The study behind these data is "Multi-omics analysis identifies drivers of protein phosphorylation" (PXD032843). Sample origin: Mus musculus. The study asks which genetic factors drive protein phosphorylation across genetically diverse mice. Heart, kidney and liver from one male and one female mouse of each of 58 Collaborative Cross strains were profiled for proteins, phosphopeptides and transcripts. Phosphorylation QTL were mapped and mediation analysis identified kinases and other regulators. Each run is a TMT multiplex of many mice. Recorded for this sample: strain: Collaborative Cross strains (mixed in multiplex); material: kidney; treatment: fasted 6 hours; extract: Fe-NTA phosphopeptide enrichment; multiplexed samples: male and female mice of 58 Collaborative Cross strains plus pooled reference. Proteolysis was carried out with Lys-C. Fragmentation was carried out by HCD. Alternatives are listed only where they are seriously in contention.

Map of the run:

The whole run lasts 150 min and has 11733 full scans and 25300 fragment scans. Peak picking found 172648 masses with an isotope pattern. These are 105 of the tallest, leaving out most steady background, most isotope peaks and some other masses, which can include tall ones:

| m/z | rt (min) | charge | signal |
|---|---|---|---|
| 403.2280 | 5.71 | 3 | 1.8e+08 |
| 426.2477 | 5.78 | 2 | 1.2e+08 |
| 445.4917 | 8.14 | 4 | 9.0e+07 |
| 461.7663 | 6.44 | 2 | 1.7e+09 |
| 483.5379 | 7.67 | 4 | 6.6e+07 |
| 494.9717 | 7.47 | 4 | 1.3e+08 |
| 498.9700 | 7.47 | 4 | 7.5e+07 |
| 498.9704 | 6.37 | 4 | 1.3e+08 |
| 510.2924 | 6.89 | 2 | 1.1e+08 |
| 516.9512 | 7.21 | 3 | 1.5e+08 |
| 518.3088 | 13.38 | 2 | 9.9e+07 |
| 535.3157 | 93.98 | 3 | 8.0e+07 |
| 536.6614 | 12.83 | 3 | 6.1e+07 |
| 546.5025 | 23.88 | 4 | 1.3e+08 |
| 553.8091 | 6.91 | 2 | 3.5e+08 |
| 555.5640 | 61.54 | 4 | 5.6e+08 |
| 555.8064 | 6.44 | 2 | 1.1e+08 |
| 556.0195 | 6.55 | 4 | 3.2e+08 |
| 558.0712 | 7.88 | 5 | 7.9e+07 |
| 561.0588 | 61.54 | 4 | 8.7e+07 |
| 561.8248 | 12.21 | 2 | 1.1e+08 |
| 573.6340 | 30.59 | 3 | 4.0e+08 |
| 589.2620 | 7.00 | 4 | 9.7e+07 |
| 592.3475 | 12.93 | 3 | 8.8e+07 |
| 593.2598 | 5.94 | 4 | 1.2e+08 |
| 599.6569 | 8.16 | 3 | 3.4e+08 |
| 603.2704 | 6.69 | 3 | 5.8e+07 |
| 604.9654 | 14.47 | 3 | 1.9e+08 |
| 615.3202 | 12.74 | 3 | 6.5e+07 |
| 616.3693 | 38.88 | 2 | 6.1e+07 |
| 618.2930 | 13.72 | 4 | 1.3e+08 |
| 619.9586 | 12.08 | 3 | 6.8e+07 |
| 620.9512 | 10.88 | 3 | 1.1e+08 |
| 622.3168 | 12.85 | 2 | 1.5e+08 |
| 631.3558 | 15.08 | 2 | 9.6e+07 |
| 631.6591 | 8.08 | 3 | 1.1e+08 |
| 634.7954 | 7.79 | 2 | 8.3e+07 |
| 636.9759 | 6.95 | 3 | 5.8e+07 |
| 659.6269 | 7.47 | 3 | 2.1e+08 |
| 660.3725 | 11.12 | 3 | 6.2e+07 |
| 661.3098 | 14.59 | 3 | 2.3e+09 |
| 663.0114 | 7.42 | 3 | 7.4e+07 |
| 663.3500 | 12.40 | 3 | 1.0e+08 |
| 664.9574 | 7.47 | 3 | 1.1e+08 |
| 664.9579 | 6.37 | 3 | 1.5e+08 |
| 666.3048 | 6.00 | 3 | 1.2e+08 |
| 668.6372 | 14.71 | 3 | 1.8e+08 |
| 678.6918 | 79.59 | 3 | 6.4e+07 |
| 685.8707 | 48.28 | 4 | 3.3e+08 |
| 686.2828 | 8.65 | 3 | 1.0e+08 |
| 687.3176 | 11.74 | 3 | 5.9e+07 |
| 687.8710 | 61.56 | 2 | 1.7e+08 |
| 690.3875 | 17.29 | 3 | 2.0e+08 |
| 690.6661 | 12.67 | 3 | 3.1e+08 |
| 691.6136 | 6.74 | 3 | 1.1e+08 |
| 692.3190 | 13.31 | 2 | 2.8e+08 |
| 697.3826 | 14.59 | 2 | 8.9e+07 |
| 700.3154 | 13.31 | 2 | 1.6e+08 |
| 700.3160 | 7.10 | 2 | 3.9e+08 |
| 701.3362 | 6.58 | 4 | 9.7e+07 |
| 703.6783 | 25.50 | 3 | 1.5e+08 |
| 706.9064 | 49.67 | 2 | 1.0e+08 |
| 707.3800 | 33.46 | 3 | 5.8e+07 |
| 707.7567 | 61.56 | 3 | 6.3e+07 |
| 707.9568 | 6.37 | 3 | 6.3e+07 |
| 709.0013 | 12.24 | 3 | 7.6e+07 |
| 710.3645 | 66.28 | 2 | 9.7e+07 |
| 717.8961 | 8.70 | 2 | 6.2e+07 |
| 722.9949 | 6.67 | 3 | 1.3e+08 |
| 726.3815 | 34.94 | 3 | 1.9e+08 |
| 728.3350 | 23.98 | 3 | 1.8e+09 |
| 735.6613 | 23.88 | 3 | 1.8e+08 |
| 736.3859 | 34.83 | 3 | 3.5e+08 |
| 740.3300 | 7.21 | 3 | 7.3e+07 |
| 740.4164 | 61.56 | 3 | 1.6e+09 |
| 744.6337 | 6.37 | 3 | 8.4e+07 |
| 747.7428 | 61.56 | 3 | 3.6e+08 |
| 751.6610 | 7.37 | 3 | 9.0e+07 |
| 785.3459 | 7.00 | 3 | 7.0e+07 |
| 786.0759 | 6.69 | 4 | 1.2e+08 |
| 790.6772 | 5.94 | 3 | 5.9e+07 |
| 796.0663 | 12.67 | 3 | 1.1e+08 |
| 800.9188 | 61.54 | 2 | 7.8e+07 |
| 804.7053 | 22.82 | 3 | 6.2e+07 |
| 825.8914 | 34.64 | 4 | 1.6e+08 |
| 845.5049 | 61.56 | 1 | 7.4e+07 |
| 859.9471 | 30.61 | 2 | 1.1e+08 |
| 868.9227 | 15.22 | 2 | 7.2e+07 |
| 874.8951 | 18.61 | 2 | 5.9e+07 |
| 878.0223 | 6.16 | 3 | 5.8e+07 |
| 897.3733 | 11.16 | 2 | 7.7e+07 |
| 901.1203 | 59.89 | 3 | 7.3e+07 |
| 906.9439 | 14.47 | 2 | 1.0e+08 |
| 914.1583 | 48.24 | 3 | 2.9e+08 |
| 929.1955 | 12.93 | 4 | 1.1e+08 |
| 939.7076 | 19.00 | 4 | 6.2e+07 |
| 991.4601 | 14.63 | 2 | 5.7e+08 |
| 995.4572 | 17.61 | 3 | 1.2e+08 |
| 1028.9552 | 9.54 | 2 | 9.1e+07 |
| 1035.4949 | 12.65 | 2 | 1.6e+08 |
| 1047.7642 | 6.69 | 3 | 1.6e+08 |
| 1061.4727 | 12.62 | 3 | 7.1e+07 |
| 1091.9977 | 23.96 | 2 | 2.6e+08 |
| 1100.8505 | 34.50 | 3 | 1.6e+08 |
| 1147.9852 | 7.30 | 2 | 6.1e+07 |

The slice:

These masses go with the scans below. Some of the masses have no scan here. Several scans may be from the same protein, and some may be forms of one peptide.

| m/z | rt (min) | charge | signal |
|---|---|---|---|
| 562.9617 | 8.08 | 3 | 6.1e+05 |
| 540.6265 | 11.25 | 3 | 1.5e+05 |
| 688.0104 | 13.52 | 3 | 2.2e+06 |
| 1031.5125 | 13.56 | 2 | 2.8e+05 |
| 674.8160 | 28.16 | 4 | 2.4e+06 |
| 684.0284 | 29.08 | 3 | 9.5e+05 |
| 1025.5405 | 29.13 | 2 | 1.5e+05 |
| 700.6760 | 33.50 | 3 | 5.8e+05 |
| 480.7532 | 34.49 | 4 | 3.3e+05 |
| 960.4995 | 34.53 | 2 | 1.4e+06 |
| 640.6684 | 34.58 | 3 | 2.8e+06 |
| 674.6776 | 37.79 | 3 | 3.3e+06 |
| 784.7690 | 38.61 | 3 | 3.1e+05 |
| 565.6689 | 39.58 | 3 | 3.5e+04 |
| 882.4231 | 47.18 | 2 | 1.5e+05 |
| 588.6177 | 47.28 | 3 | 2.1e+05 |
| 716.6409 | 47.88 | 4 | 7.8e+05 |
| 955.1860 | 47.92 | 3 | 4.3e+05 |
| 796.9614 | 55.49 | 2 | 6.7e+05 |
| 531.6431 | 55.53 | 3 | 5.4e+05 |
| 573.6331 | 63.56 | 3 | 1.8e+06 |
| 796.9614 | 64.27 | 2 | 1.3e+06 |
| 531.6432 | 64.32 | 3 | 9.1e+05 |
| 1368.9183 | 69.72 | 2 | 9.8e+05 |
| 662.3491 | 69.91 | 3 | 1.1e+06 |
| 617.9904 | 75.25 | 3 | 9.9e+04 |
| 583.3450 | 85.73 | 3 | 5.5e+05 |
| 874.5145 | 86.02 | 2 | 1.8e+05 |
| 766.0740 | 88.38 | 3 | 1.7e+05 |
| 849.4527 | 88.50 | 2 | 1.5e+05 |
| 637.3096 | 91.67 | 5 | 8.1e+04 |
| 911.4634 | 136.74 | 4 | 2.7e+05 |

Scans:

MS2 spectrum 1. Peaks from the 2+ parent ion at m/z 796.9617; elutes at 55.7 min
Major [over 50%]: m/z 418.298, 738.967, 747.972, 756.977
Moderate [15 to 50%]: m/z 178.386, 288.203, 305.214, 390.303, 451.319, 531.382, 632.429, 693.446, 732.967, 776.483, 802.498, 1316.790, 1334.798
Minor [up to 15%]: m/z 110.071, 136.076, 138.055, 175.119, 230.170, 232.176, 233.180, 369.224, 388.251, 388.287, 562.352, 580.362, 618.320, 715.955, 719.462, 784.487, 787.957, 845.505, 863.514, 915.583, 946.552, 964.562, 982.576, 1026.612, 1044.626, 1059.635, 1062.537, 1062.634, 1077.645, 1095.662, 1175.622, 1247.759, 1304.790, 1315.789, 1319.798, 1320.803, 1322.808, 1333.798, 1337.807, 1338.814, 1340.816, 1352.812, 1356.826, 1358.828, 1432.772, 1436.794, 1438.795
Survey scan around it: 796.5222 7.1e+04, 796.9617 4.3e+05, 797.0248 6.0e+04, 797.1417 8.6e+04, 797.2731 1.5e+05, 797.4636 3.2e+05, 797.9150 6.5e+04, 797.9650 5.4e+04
Best match: (tmtpro)-IITST(ph)LEK(tmtpro) (0.98)
From: Peroxisomal bifunctional enzyme (Ehhadh, Q9DBM2)
Ions assigned: prec-H3PO4²⁺ (747.972) | b1 (418.298) | y1 (451.319) | b2 (531.382) | tag ion (305.214) | b3 (632.429) | b5-H3PO4 (802.498) | a1 (390.303) | y3 (693.446) | y4-H3PO4 (776.483) | y2 (580.362) | y7-H3PO4 (1077.645) | b6-H3PO4 (915.583) | y6-H3PO4 (964.562) | y5-H3PO4 (863.514) | b4 (719.462) | b7-H3PO4 (1044.626) | y7 (1175.622) | y2-H2O (562.352) | y6 (1062.537) | prec-H2O²⁺ (787.957)

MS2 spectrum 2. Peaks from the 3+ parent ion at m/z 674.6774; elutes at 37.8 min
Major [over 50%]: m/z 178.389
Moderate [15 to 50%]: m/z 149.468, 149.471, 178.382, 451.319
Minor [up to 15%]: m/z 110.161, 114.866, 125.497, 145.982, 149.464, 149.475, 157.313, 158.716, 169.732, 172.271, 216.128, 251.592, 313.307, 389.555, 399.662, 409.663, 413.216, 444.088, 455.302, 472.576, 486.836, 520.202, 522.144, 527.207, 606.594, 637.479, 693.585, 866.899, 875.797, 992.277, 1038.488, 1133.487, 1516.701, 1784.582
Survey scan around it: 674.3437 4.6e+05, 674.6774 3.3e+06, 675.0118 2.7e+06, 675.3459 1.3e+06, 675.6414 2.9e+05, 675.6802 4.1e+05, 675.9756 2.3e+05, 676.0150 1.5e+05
Best match: unidentified

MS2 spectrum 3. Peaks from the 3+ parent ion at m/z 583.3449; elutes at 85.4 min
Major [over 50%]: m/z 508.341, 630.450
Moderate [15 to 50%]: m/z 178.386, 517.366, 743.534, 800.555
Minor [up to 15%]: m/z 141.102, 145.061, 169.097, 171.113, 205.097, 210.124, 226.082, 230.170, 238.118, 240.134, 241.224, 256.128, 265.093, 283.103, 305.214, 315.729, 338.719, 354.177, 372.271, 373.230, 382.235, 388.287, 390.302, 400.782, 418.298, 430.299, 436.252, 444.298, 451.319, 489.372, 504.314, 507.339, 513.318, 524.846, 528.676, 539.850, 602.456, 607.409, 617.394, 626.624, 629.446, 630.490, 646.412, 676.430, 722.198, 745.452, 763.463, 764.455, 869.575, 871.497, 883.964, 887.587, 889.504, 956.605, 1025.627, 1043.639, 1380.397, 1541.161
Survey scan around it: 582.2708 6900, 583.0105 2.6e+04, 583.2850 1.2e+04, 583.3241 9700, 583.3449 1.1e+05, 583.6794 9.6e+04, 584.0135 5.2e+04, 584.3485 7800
Best match: (tmtpro)-LVLLGSSS(ph)VGK(tmtpro) (0.95); or (tmtpro)-LVLLGSS(ph)SVGK(tmtpro) (0.05)
These differ only in where the modification sits.
From: Ras-related protein Rab-17 (Rab17, P35292)
Ions assigned (top candidate): y2 (508.341) | b3 (630.450) | b2 (517.366) | b4 (743.534) | b5 (800.555) | y1 (451.319) | b1 (418.298) | b8-H3PO4 (1043.639) | y3 (607.409) | y4-H3PO4 (676.430) | y4-H3PO4²⁺ (338.719) | b6 (887.587) | int GS (145.061) | y5-H3PO4²⁺ (382.235) | tag ion (305.214) | a1 (390.302) | b6-H2O (869.575) | b7-H2O (956.605) | a3 (602.456) | int LG (171.113) | y5-H3PO4 (763.463) | a2 (489.372) | y5-H3PO4 isotope (764.455)

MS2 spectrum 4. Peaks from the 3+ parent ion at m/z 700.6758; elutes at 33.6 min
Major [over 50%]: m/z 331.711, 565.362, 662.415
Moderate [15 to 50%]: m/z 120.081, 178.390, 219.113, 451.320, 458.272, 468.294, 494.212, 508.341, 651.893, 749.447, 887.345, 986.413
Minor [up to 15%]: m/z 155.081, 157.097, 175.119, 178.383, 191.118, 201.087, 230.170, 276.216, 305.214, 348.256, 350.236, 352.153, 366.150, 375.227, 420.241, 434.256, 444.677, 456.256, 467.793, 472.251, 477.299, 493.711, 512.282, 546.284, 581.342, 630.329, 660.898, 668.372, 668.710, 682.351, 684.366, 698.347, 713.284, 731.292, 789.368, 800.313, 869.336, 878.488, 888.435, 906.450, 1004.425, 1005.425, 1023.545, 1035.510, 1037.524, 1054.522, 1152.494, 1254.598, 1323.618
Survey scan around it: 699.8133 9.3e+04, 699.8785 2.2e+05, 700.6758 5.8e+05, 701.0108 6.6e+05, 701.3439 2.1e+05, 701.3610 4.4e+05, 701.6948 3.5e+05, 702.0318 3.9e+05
Best match: (tmtpro)-DS(ph)GSSSVFAESPGGK(tmtpro) (0.95)
From: SRC kinase signaling inhibitor 1 (Srcin1, Q9QWI6)
Ions assigned: y4 (662.415) | y4²⁺ (331.711) | y3 (565.362) | b7-H2O (986.413) | imm F (120.081) | y5 (749.447) | b6-H2O (887.345) | y2 (508.341) | y1 (451.320) | int FA (219.113) | tag ion (305.214) | b4 (731.292) | b7 isotope (1005.425) | b7-H3PO4 (906.450) | b7 (1004.425) | int AE (201.087) | y5²⁺ (375.227) | b1 (420.241) | b5-H2O (800.313) | int PG (155.081) | int FA-CO (191.118) | y6 (878.488) | b4-H2O (713.284) | b3-H3PO4 (546.284)

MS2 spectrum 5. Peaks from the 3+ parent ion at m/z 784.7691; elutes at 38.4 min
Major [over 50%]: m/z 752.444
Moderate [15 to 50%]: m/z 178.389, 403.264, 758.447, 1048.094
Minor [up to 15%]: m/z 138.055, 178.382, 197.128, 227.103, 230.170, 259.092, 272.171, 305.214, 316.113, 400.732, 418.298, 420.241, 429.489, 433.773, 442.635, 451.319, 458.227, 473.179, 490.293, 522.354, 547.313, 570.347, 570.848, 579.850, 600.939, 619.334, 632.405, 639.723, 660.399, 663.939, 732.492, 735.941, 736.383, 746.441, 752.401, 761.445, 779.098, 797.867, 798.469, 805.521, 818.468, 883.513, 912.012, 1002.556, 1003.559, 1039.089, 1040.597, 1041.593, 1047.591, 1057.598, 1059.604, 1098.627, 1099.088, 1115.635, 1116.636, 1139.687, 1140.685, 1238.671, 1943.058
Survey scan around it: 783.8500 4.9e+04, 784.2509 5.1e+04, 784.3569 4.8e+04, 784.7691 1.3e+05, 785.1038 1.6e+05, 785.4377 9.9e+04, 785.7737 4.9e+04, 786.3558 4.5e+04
Best match: (tmtpro)-GQGLTGPSLPPGT(ph)PTRK(tmtpro) (0.99)
From: Peroxisomal bifunctional enzyme (Ehhadh, Q9DBM2)
Ions assigned: y4²⁺ (403.264) | y1 (451.319) | b9 isotope (1116.636) | b9 (1115.635) | y4 (805.521) | prec-NH3³⁺ (779.098) | b5 (761.445) | y8-H3PO4 (1139.687) | y8²⁺ (619.334) | b6 (818.468) | tag ion (305.214) | b2 (490.293) | b8 isotope (1003.559) | b8 (1002.556) | y8-H3PO4²⁺ (570.347) | b4 (660.399) | a4 (632.405) | b3 (547.313)

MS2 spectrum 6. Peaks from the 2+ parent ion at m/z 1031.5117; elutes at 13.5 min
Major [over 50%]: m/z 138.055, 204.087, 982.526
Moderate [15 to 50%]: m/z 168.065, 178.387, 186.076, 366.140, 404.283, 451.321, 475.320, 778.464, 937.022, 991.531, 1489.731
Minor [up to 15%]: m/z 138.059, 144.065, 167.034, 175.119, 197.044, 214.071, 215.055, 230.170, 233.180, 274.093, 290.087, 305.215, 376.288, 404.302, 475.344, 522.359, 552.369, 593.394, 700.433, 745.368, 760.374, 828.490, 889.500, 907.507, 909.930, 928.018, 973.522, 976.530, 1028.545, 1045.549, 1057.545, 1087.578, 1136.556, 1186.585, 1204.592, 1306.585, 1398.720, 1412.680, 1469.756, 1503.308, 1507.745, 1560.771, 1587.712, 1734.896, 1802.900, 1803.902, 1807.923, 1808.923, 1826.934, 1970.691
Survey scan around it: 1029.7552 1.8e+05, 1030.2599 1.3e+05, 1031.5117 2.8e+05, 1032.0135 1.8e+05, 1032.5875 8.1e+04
Best match: (tmtpro)-VAPQQC(cam)S(ph)EPETK(tmtpro) (0.99)
From: Rab-like protein 6 (Rabl6, Q5U3K5)
Ions assigned: prec-H3PO4²⁺ (982.526) | b2 (475.320) | b1 (404.283) | y4 (778.464) | y1 (451.321) | y10-H3PO4 (1489.731) | tag ion (305.215) | b8-H3PO4 (1186.585) | a1 (376.288) | y6-H3PO4 (976.530) | y11-H3PO4 (1560.771) | y2 (552.369) | y7-H3PO4 (1136.556) | b5 (828.490) | y5 (907.507) | y10-H3PO4²⁺ (745.368) | y10 (1587.712) | b7-H3PO4 (1057.545) | b4 (700.433) | b10-H3PO4 (1412.680) | y5-H2O (889.500)

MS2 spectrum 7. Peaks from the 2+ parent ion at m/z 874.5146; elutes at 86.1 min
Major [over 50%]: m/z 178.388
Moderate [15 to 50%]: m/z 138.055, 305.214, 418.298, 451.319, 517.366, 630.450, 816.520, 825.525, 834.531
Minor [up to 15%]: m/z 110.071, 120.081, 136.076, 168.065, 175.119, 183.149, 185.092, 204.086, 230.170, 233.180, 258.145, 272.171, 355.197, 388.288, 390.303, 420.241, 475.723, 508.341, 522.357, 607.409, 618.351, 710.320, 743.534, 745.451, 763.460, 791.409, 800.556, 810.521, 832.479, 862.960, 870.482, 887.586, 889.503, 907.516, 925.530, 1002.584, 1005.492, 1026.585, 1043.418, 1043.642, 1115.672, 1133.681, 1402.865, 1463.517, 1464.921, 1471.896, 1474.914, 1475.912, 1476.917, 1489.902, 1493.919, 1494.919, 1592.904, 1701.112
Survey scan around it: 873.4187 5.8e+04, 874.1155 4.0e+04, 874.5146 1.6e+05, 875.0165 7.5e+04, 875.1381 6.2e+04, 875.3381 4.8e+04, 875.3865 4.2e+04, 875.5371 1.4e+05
Same neutral mass as scan 3, at another charge. The peaks in common include scan 3's b2, b3, b4, b5, b6, y1, y2 and y3.
Best match: (tmtpro)-LVLLGSSS(ph)VGK(tmtpro) (0.60); or (tmtpro)-LVLLGSS(ph)SVGK(tmtpro) (0.40)
These differ only in where the modification sits.
From: Ras-related protein Rab-17 (Rab17, P35292)
Ions assigned (top candidate): prec-H3PO4²⁺ (825.525) | b1 (418.298) | y1 (451.319) | b3 (630.450) | b2 (517.366) | tag ion (305.214) | b4 (743.534) | y2 (508.341) | y7-H3PO4 (907.516) | b8-H3PO4 (1043.642) | y3 (607.409) | y5-H3PO4 (763.460) | y9-H3PO4 (1133.681) | b5 (800.556) | a1 (390.303) | b6 (887.586) | y7 (1005.492) | int LGS (258.145)

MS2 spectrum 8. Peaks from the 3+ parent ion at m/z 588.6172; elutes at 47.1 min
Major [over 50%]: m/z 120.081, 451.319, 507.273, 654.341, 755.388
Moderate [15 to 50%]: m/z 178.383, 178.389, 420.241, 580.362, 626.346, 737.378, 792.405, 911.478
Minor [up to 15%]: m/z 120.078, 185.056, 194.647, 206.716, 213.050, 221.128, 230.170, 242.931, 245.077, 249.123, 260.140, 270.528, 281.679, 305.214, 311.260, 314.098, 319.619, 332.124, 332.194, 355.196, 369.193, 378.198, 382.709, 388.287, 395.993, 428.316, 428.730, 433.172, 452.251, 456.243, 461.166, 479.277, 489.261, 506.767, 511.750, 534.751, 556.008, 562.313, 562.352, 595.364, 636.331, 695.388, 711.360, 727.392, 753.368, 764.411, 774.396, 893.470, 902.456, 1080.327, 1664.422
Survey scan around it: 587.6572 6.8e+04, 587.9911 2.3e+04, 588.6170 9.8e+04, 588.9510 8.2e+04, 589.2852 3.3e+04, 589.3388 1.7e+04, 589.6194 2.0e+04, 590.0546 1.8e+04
Best match: (tmtpro)-DSFTFS(ph)DEK(tmtpro) (0.99)
From: Regulator of cell cycle RGCC (Rgcc, Q9DBX1)
Ions assigned: imm F (120.081) | b3 (654.341) | y1 (451.319) | b4 (755.388) | b2 (507.273) | a3 (626.346) | y2 (580.362) | b4-H2O (737.378) | y5-H3PO4 (911.478) | b1 (420.241) | y2-H2O (562.352) | y4-H3PO4 (764.411) | y4-H3PO4²⁺ (382.709) | y3 (695.388) | y5-H3PO4²⁺ (456.243) | a4 (727.392) | tag ion (305.214) | int FT-CO (221.128) | b2-H2O (489.261) | b3-H2O (636.331) | a2 (479.277) | b5 (902.456) | y6-H3PO4²⁺ (506.767) | int FT (249.123) | y2-H2O²⁺ (281.679) | int DE (245.077)

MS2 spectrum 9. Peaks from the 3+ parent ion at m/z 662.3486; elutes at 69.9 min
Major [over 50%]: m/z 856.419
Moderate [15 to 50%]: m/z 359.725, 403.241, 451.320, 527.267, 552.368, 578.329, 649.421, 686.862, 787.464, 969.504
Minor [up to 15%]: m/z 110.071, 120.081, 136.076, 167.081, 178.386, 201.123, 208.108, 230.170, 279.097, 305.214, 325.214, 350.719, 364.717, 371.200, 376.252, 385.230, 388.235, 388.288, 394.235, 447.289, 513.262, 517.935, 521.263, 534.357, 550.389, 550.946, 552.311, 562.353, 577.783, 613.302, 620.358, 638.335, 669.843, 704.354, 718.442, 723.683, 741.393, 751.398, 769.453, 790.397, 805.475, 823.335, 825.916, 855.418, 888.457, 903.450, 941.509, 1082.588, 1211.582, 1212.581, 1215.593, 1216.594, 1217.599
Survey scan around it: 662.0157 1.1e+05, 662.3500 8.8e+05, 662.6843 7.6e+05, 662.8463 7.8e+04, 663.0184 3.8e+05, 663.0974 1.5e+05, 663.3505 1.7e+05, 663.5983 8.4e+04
Best match: (tmtpro)-AAMYDIISS(ph)PTK(tmtpro) (0.98)
From: Nipped-B-like protein (Nipbl, Q6KCD5)
Ions assigned: b5 (856.419) | b6 (969.504) | y1 (451.320) | b3 (578.329) | y5-H3PO4²⁺ (403.241) | y3 (649.421) | y4-H3PO4²⁺ (359.725) | y2 (552.368) | b2 (447.289) | y5-H3PO4 (805.475) | y3²⁺ (325.214) | int YD (279.097) | b7 (1082.588) | y4-H3PO4 (718.442) | imm Y (136.076) | b4 (741.393) | b1 (376.252) | tag ion (305.214) | a6 (941.509) | y9²⁺ (704.354) | y2-H2O (534.357) | int IS (201.123) | y5 (903.450)

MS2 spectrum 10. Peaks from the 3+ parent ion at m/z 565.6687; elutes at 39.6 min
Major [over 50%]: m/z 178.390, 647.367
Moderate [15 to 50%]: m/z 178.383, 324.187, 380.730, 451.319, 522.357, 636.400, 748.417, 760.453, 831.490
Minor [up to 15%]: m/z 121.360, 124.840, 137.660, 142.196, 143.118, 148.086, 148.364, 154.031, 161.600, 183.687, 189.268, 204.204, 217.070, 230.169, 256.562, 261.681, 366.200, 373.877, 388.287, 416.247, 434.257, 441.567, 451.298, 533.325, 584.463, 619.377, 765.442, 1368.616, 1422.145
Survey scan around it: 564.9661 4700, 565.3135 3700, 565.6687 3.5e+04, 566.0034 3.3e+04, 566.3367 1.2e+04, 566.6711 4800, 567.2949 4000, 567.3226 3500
Best match: (tmtpro)-EVNLAVENAK(tmtpro) (0.99)
From: 4-trimethylaminobutyraldehyde dehydrogenase (Aldh9a1, Q9JLJ2)
Ions assigned: b3 (647.367) | y1 (451.319) | b5 (831.490) | b4 (760.453) | y2 (522.357) | y3 (636.400) | y4-NH3 (748.417) | y4 (765.442) | b2 (533.325) | a3 (619.377) | b1 (434.257) | y2²⁺ (261.681)

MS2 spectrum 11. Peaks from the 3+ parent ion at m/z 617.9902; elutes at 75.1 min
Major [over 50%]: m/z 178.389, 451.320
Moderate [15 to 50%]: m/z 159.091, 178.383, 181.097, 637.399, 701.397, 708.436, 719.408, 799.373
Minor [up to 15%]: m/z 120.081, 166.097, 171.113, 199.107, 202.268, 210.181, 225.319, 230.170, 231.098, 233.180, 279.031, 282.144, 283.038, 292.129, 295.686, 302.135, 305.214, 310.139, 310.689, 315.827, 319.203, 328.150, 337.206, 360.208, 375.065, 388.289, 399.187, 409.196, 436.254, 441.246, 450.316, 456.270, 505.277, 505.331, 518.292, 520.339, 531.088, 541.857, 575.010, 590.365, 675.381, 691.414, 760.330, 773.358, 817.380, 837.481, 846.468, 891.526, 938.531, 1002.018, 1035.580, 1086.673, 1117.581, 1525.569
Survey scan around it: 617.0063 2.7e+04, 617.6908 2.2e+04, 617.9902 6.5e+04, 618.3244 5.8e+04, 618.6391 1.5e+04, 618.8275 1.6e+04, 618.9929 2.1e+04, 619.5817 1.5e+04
Best match: (tmtpro)-MS(ph)LTPTEAWK(tmtpro) (0.95)
From: Roundabout homolog 4 (Robo4, Q8C310)
Ions assigned: y1 (451.320) | y2 (637.399) | b4-H2O (799.373) | b4-H3PO4 (719.408) | y3 (708.436) | imm W (159.091) | int TP-H2O (181.097) | int TP (199.107) | tag ion (305.214) | y2-NH3²⁺ (310.689) | int PTE-H2O (310.139) | int TP-CO (171.113) | b4 (817.380) | y4 (837.481) | b2-H3PO4 (505.277) | int PTEA (399.187) | int PTE (328.150) | b1 (436.254) | y5 (938.531) | y2²⁺ (319.203) | y6 (1035.580) | y6²⁺ (518.292) | b8-H3PO4 (1117.581) | y3-NH3 (691.414) | int TEA (302.135) | int TE (231.098)

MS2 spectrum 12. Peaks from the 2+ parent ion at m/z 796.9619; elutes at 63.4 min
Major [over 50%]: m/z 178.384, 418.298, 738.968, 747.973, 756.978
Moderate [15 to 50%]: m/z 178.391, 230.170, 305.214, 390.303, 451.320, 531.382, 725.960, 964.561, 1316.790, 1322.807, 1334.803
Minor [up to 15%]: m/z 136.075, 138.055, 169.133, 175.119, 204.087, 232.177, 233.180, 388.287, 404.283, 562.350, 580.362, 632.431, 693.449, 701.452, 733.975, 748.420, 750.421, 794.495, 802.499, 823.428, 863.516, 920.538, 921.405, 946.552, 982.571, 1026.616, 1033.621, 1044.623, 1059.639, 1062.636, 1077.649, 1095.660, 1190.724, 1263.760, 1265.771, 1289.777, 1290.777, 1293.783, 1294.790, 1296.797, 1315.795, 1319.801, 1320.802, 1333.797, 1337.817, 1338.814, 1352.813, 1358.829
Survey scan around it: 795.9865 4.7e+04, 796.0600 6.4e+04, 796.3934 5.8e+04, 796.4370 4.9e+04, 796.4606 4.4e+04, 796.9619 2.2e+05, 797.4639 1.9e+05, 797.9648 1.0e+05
Same precursor as scan 1, but 8 min later. A modification may sit on another residue here, which would move the fragments between the two sites. The peaks in common include scan 1's b1, b2, b3, y1, y2 and y3.
Best match: (tmtpro)-IITS(ph)TLEK(tmtpro) (0.95)
From: Peroxisomal bifunctional enzyme (Ehhadh, Q9DBM2)
Ions assigned: prec-H3PO4²⁺ (747.973) | b1 (418.298) | y1 (451.320) | b2 (531.382) | tag ion (305.214) | a1 (390.303) | y6-H3PO4 (964.561) | y5-H3PO4 (863.516) | y2 (580.362) | b4-H3PO4 (701.452) | y7-H3PO4 (1077.649) | y4 (794.495) | b3 (632.431) | y3 (693.449) | y2-H2O (562.350) | b7-H3PO4 (1044.623) | b5-H3PO4 (802.499)

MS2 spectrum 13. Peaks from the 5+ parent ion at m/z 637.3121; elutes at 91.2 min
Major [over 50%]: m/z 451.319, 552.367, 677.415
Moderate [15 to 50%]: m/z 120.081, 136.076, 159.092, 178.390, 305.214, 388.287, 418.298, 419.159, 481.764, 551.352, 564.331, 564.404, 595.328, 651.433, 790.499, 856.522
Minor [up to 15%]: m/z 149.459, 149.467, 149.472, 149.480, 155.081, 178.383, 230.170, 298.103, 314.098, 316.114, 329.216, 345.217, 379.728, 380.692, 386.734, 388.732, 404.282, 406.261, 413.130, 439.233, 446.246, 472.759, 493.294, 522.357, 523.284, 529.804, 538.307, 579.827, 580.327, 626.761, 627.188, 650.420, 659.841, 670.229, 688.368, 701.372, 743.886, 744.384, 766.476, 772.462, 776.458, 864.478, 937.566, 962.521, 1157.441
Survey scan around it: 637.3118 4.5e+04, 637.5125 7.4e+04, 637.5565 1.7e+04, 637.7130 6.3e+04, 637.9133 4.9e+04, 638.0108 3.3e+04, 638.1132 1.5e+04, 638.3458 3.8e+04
Best match: (tmtpro)-TSALLFS(ph)SDEEDQWNIADSHTK(tmtpro) (0.55); or (tmtpro)-TSALLFSS(ph)DEEDQWNIADSHTK(tmtpro) (0.45)
These differ only in where the modification sits.
From: WASH complex subunit 2 (Washc2, Q6PGL7)
Ions assigned (top candidate): y1 (451.319) | b4 (677.415) | y2 (552.367) | b3 (564.331) | imm F (120.081) | b5 (790.499) | y8²⁺ (595.328) | y6²⁺ (481.764) | imm W (159.092) | tag ion (305.214) | y10-NH3²⁺ isotope (744.384) | y7²⁺ (538.307) | b6 (937.566) | y9²⁺ (688.368) | b1 (406.261) | y10-NH3²⁺ (743.886) | y6 (962.521) | y3²⁺ (345.217) | b2 (493.294) | y4-H2O²⁺ (379.728) | y4²⁺ (388.732) | y5²⁺ (446.246) | y6-H2O²⁺ (472.759) | y4 (776.458)

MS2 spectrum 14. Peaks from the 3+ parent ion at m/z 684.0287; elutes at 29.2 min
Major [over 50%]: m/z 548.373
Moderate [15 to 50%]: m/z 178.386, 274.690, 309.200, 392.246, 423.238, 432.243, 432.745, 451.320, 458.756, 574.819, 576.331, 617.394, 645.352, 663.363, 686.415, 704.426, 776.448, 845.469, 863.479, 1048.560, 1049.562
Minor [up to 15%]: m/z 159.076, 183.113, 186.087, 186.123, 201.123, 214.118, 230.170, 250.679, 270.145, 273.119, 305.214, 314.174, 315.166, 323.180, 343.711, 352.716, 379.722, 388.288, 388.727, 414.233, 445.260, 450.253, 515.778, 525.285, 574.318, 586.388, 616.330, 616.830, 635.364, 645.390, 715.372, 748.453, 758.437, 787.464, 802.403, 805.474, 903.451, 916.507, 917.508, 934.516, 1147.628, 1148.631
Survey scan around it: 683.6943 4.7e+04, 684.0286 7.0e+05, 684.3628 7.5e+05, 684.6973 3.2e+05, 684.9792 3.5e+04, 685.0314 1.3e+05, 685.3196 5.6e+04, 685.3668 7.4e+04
Best match: (tmtpro)-SPSSLSANVTSS(ph)PK(tmtpro) (0.99)
From: Ubiquitin carboxyl-terminal hydrolase 32 (Usp32, F8VPZ3)
Ions assigned: y2 (548.373) | b4 (663.363) | b1 (392.246) | y3-H3PO4 (617.394) | y1 (451.320) | b5 (776.448) | b8 isotope (1049.562) | b4-H2O (645.352) | b8 (1048.560) | y4-H3PO4 (704.426) | b6 (863.479) | y2²⁺ (274.690) | y3-H3PO4²⁺ (309.200) | b3 (576.331) | b6-H2O (845.469) | b7 (934.516) | int SAN (273.119) | y5-H3PO4 (805.474) | y5 (903.451) | int SL (201.123) | y4-H3PO4²⁺ (352.716) | tag ion (305.214) | b5-H2O (758.437) | b9 isotope (1148.631) | y4 (802.403) | int NV (214.118) | int SA (159.076) | int NV-CO (186.123) | b9 (1147.628) | int AN (186.087) | a5 (748.453) | y3 (715.372) | b7-H2O isotope (917.508) | b7-H2O (916.507) | int SL-H2O (183.113) | int NVT (315.166) | a4 (635.364)

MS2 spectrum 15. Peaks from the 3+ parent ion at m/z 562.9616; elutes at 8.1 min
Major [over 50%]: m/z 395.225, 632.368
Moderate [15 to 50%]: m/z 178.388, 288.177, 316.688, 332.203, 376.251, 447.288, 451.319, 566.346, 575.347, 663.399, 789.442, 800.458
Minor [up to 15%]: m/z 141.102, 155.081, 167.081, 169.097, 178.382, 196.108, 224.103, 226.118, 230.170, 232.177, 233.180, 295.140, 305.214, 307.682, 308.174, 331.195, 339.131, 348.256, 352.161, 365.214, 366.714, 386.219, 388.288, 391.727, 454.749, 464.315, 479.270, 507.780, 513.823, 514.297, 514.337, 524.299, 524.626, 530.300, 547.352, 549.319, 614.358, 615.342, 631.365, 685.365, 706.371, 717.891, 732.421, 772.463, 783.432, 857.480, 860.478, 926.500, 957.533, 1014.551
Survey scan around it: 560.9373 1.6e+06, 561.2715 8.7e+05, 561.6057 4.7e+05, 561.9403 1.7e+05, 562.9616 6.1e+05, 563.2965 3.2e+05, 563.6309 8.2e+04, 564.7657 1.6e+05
Best match: (tmtpro)-AAQGPAGS(ph)PDK(tmtpro) (0.99)
From: SRC kinase signaling inhibitor 1 (Srcin1, Q9QWI6)
Ions assigned: b4 (632.368) | y5-H3PO4²⁺ (395.225) | b3 (575.347) | y2 (566.346) | y1 (451.319) | y3 (663.399) | b2 (447.288) | y5-H3PO4 (789.442) | y3²⁺ (332.203) | b1 (376.251) | b6 (800.458) | y7-H3PO4²⁺ (479.270) | a6 (772.463) | b8-H3PO4 (926.500) | tag ion (305.214) | y8-H3PO4²⁺ (507.780) | y6-H3PO4 (860.478) | y4-H3PO4²⁺ (366.714) | b4-NH3 (615.342) | a3 (547.352) | y4-H3PO4 (732.421) | a1 (348.256) | int PA-CO (141.102) | prec-H3PO4³⁺ (530.300) | int PA (169.097) | b6-NH3 (783.432) | b7 (857.480) | int GP (155.081) | int GPA (226.118) | y7-H3PO4 (957.533) | y8-H3PO4 (1014.551) | b4-H2O (614.358) | y2-NH3 (549.319)

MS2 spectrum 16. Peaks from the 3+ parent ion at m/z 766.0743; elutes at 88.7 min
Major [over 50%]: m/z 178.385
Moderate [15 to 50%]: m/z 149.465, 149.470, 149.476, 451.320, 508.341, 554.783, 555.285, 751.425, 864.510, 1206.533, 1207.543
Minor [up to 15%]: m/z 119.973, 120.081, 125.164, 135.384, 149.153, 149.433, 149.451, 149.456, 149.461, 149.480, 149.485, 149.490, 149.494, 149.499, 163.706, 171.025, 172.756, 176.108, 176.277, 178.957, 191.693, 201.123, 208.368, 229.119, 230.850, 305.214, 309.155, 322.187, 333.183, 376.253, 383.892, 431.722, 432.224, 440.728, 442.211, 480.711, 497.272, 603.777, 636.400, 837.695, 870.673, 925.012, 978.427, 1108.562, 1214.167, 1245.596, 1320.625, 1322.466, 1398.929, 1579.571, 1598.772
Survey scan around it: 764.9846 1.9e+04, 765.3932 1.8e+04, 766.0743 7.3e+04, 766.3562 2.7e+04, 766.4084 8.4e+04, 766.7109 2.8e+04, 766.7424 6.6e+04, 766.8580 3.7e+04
Best match: (tmtpro)-AYS(ph)GSQIDILIDQGK(tmtpro) (0.90); or (tmtpro)-AYSGS(ph)QIDILIDQGK(tmtpro) (0.10)
These differ only in where the modification sits.
From: S-formylglutathione hydrolase (Esd, Q9R0P3)
Ions assigned (top candidate): y4 (751.425) | y2 (508.341) | y1 (451.320) | b8 isotope (1207.543) | b8 (1206.533) | y5 (864.510) | b1 (376.253) | y3 (636.400) | b6 (978.427) | b8-H3PO4 (1108.562) | tag ion (305.214)

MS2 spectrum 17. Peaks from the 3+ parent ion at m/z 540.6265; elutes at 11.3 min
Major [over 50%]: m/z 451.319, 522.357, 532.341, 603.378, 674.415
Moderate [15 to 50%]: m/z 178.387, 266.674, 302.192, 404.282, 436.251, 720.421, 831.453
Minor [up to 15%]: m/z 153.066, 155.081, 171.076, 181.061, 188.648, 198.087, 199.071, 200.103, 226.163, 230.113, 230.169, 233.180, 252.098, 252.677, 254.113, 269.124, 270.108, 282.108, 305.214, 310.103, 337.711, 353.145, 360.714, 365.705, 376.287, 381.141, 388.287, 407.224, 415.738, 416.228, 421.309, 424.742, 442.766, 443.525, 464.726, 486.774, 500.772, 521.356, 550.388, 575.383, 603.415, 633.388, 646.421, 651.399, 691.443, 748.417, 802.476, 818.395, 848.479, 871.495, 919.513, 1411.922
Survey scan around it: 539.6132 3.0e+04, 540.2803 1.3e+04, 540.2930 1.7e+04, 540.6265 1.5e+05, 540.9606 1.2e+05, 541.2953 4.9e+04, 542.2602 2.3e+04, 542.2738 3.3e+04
Best match: (tmtpro)-VQAAQS(ph)EAK(tmtpro) (0.99)
From: MICOS complex subunit Mic60 (Immt, Q8CAQ8)
Ions assigned: y1 (451.319) | b3 (603.378) | b2 (532.341) | b4 (674.415) | y2 (522.357) | b1 (404.282) | y4-H3PO4 (720.421) | a3 (575.383) | y4-H3PO4²⁺ (360.714) | y3 (651.399) | b5 (802.476) | tag ion (305.214) | y3-H2O (633.388) | a4 (646.421) | b6-H3PO4 (871.495) | a1 (376.287) | y5-H3PO4 (848.479) | y5-H3PO4²⁺ (424.742) | y5-H2O²⁺ (464.726) | int QA (200.103) | y6-H3PO4 (919.513) | y1²⁺ (226.163) | y4 (818.395)

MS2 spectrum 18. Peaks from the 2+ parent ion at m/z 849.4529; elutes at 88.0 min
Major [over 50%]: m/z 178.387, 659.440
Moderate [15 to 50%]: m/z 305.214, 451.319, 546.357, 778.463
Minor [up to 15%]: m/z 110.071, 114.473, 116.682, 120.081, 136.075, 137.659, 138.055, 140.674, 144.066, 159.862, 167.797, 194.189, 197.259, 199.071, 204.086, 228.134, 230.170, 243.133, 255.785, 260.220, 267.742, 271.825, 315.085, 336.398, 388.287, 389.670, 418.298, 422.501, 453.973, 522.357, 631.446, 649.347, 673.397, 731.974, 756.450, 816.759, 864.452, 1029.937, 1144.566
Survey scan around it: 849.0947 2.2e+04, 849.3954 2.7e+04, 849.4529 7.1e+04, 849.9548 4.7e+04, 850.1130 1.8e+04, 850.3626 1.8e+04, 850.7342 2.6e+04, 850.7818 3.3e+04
Best match: no reliable match

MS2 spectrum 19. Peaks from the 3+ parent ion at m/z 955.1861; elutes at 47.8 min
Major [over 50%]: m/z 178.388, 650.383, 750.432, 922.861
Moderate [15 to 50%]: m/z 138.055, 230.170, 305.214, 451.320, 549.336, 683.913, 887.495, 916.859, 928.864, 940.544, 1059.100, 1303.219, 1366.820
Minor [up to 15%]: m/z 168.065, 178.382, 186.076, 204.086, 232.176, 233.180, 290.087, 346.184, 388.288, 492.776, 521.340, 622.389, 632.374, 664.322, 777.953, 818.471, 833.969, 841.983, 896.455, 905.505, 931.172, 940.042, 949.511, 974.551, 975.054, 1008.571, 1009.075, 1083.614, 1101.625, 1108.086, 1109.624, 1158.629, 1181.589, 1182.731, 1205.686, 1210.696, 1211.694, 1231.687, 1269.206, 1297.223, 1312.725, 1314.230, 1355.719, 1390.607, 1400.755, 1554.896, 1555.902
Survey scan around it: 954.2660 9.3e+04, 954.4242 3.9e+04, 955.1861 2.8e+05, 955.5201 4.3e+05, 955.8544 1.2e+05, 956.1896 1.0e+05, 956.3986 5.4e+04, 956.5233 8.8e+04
Best match: (tmtpro)-PFTPAS(ph)PVQSTPSK(tmtpro)PSDK(tmtpro) (0.99)
From: Calpastatin (Cast, P51125)
Ions assigned: b3 (650.383) | y4 (750.432) | y7²⁺ (683.913) | b6-H3PO4 (887.495) | y7 (1366.820) | y1 (451.320) | y12²⁺ isotope (940.544) | tag ion (305.214) | b2 (549.336) | y12²⁺ (940.042) | y13-H3PO4²⁺ isotope (975.054) | y10²⁺ (841.983) | b5 (818.471) | y9²⁺ (777.953) | a2 (521.340) | y9 isotope (1555.902) | b3-H2O (632.374) | prec-NH3³⁺ (949.511) | b8-H3PO4 (1083.614) | y9 (1554.896) | y13-H3PO4²⁺ (974.551) | a3 (622.389) | y5 (1182.731) | b14-H3PO4²⁺ (1008.571) | b8 (1181.589)

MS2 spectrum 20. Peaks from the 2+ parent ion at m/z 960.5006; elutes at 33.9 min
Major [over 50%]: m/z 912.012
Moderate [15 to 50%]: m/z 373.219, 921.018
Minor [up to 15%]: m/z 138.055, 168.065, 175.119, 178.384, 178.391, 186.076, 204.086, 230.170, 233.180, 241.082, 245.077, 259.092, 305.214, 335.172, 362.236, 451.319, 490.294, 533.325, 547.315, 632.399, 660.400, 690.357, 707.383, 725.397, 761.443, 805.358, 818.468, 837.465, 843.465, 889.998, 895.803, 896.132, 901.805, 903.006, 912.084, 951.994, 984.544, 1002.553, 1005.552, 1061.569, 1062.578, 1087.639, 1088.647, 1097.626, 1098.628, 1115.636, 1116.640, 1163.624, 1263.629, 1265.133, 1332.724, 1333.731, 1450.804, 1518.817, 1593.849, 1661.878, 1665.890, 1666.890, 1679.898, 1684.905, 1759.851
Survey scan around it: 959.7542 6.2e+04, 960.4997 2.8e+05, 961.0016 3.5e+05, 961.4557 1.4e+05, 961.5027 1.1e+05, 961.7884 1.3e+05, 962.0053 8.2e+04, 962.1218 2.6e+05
Against scan 5, this peptide measures about 432.30 Da lighter. The peaks in common include scan 5's b2, b3, b4, b5, b6, b8 and b9. Shifted by that mass: that scan's y4 to 373.219 (y3 here).
Best match: (tmtpro)-GQGLTGPSLPPGT(ph)PTR (0.99)
From: Peroxisomal bifunctional enzyme (Ehhadh, Q9DBM2)
Ions assigned: y3 (373.219) | y7-H3PO4 (707.383) | b9 (1115.636) | b4 (660.400) | b5 (761.443) | y1 (175.119) | b9-H2O isotope (1098.628) | b8 (1002.553) | a4 (632.399) | prec-NH3²⁺ (951.994) | b9-H2O (1097.626) | b3 (547.315) | b2 (490.294) | tag ion (305.214) | y7 (805.358) | y11-H3PO4 isotope (1062.578) | y14-H3PO4 isotope (1333.731) | b1 (362.236) | b8-H2O (984.544) | y11-H3PO4 (1061.569) | b6 (818.468) | a9 (1087.639) | y14-H3PO4 (1332.724)

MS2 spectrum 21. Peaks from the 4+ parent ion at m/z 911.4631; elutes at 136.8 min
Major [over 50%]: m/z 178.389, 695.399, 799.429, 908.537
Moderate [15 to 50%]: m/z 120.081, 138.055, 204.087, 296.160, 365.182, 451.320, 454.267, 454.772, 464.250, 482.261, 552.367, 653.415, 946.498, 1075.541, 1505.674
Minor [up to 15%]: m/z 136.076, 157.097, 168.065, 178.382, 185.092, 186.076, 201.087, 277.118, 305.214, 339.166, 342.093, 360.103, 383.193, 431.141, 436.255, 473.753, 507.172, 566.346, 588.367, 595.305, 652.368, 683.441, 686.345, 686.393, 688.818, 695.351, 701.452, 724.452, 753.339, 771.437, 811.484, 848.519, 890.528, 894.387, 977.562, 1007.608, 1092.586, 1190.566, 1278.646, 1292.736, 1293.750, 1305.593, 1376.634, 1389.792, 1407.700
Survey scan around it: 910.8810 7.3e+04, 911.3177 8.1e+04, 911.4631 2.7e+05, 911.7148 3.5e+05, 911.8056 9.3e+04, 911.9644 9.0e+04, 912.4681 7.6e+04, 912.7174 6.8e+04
Best match: (tmtpro)-TS(ph)LLFEDDAESGSSLFGLPPTSVPSATTK(tmtpro) (0.80); or (tmtpro)-T(ph)SLLFEDDAESGSSLFGLPPTSVPSATTK(tmtpro) (0.15)
These differ only in where the modification sits.
From: WASH complex subunit 2 (Washc2, Q6PGL7)
Ions assigned (top candidate): y6 (908.537) | y11²⁺ (695.399) | b4 (799.429) | y1 (451.320) | y6²⁺ (454.772) | y2 (552.367) | y3 (653.415) | b5 (946.498) | int PPTSV (482.261) | int PPT (296.160) | imm F (120.081) | b6 (1075.541) | b10 (1505.674) | y11-H2O²⁺ (686.393) | b4-H3PO4 (701.452) | b8 (1305.593) | b3-H3PO4 (588.367) | tag ion (305.214) | b9 (1376.634) | b5-H3PO4 (848.519) | y4 (724.452) | y5 (811.484) | y11 (1389.792) | int PPTS (383.193) | y6-H2O (890.528) | int FEDD (507.172) | y7 (1007.608) | b7 (1190.566) | b10-H3PO4 (1407.700) | b3 (686.345) | y10 isotope (1293.750) | int EDDA (431.141) | b7-H3PO4 (1092.586) | b9-H3PO4 (1278.646) | int EDD (360.103) | y10 (1292.736) | int PS (185.092) | b6-H3PO4 (977.562) | a4 (771.437) | int AE (201.087) | int PS-CO (157.097) | int EDD-H2O (342.093) | int FE (277.118)

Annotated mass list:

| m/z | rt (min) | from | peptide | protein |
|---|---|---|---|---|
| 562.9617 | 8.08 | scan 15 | (tmtpro)-AAQGPAGS(ph)PDK(tmtpro) | Srcin1 |
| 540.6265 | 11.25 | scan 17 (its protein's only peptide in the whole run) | (tmtpro)-VQAAQS(ph)EAK(tmtpro) | Immt (rests on one peptide) |
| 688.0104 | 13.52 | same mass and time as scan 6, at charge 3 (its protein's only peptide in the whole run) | (tmtpro)-VAPQQC(cam)S(ph)EPETK(tmtpro) | Rabl6 (rests on one peptide) |
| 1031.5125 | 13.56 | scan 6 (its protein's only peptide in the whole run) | (tmtpro)-VAPQQC(cam)S(ph)EPETK(tmtpro) | Rabl6 (rests on one peptide) |
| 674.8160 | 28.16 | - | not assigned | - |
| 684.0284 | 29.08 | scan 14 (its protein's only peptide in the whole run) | (tmtpro)-SPSSLSANVTSS(ph)PK(tmtpro) | Usp32 (rests on one peptide) |
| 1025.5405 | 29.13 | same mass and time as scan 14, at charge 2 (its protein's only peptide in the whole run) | (tmtpro)-SPSSLSANVTSS(ph)PK(tmtpro) | Usp32 (rests on one peptide) |
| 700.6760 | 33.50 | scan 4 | (tmtpro)-DS(ph)GSSSVFAESPGGK(tmtpro) | Srcin1 |
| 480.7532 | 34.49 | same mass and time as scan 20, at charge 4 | (tmtpro)-GQGLTGPSLPPGT(ph)PTR | Ehhadh |
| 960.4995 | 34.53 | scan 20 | (tmtpro)-GQGLTGPSLPPGT(ph)PTR | Ehhadh |
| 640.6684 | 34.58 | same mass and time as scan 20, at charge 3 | (tmtpro)-GQGLTGPSLPPGT(ph)PTR | Ehhadh |
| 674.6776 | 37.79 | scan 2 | not assigned | - |
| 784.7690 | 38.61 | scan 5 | (tmtpro)-GQGLTGPSLPPGT(ph)PTRK(tmtpro) | Ehhadh |
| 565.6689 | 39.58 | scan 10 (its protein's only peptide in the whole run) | (tmtpro)-EVNLAVENAK(tmtpro) | Aldh9a1 (rests on one peptide) |
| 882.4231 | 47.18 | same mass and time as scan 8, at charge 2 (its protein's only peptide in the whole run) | (tmtpro)-DSFTFS(ph)DEK(tmtpro) | Rgcc (rests on one peptide) |
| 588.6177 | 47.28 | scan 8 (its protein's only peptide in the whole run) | (tmtpro)-DSFTFS(ph)DEK(tmtpro) | Rgcc (rests on one peptide) |
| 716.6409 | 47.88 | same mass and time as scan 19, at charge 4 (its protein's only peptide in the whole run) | (tmtpro)-PFTPAS(ph)PVQSTPSK(tmtpro)PSDK(tmtpro) | Cast (rests on one peptide) |
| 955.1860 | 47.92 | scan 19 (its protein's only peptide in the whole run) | (tmtpro)-PFTPAS(ph)PVQSTPSK(tmtpro)PSDK(tmtpro) | Cast (rests on one peptide) |
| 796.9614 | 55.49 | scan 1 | (tmtpro)-IITST(ph)LEK(tmtpro) | Ehhadh |
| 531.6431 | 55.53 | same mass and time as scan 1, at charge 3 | (tmtpro)-IITST(ph)LEK(tmtpro) | Ehhadh |
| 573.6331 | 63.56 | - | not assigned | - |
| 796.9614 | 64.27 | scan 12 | (tmtpro)-IITS(ph)TLEK(tmtpro) | Ehhadh |
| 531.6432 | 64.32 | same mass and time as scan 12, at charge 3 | (tmtpro)-IITS(ph)TLEK(tmtpro) | Ehhadh |
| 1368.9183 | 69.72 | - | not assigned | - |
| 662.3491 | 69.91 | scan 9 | (tmtpro)-AAMYDIISS(ph)PTK(tmtpro) | Nipbl |
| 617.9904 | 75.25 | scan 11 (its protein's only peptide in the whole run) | (tmtpro)-MS(ph)LTPTEAWK(tmtpro) | Robo4 (rests on one peptide) |
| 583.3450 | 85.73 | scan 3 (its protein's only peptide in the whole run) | (tmtpro)-LVLLGSSS(ph)VGK(tmtpro) (site uncertain) | Rab17 (rests on one peptide) |
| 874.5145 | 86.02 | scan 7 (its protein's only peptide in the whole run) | (tmtpro)-LVLLGSSS(ph)VGK(tmtpro) (site uncertain) | Rab17 (rests on one peptide) |
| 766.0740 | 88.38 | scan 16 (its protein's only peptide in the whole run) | (tmtpro)-AYS(ph)GSQIDILIDQGK(tmtpro) (site uncertain) | Esd (rests on one peptide) |
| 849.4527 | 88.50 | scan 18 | not assigned | - |
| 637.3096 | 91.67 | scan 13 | (tmtpro)-TSALLFS(ph)SDEEDQWNIADSHTK(tmtpro) (site uncertain) | Washc2 |
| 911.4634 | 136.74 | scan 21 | (tmtpro)-TS(ph)LLFEDDAESGSSLFGLPPTSVPSATTK(tmtpro) (site uncertain) | Washc2 |

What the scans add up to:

- Scans 1, 5, 12 and 20: 3 peptides of Peroxisomal bifunctional enzyme (Ehhadh, Q9DBM2). These scans cover residues 337-344 and 531-547 of its 718 residues.
- Scans 4 and 15: 2 peptides of SRC kinase signaling inhibitor 1 (Srcin1, Q9QWI6). These scans cover residues 578-592 and 1178-1188 of its 1250 residues.
- Scans 13 and 21: 2 peptides of WASH complex subunit 2 (Washc2, Q6PGL7). These scans cover residues 607-628 and 683-711 of its 1334 residues.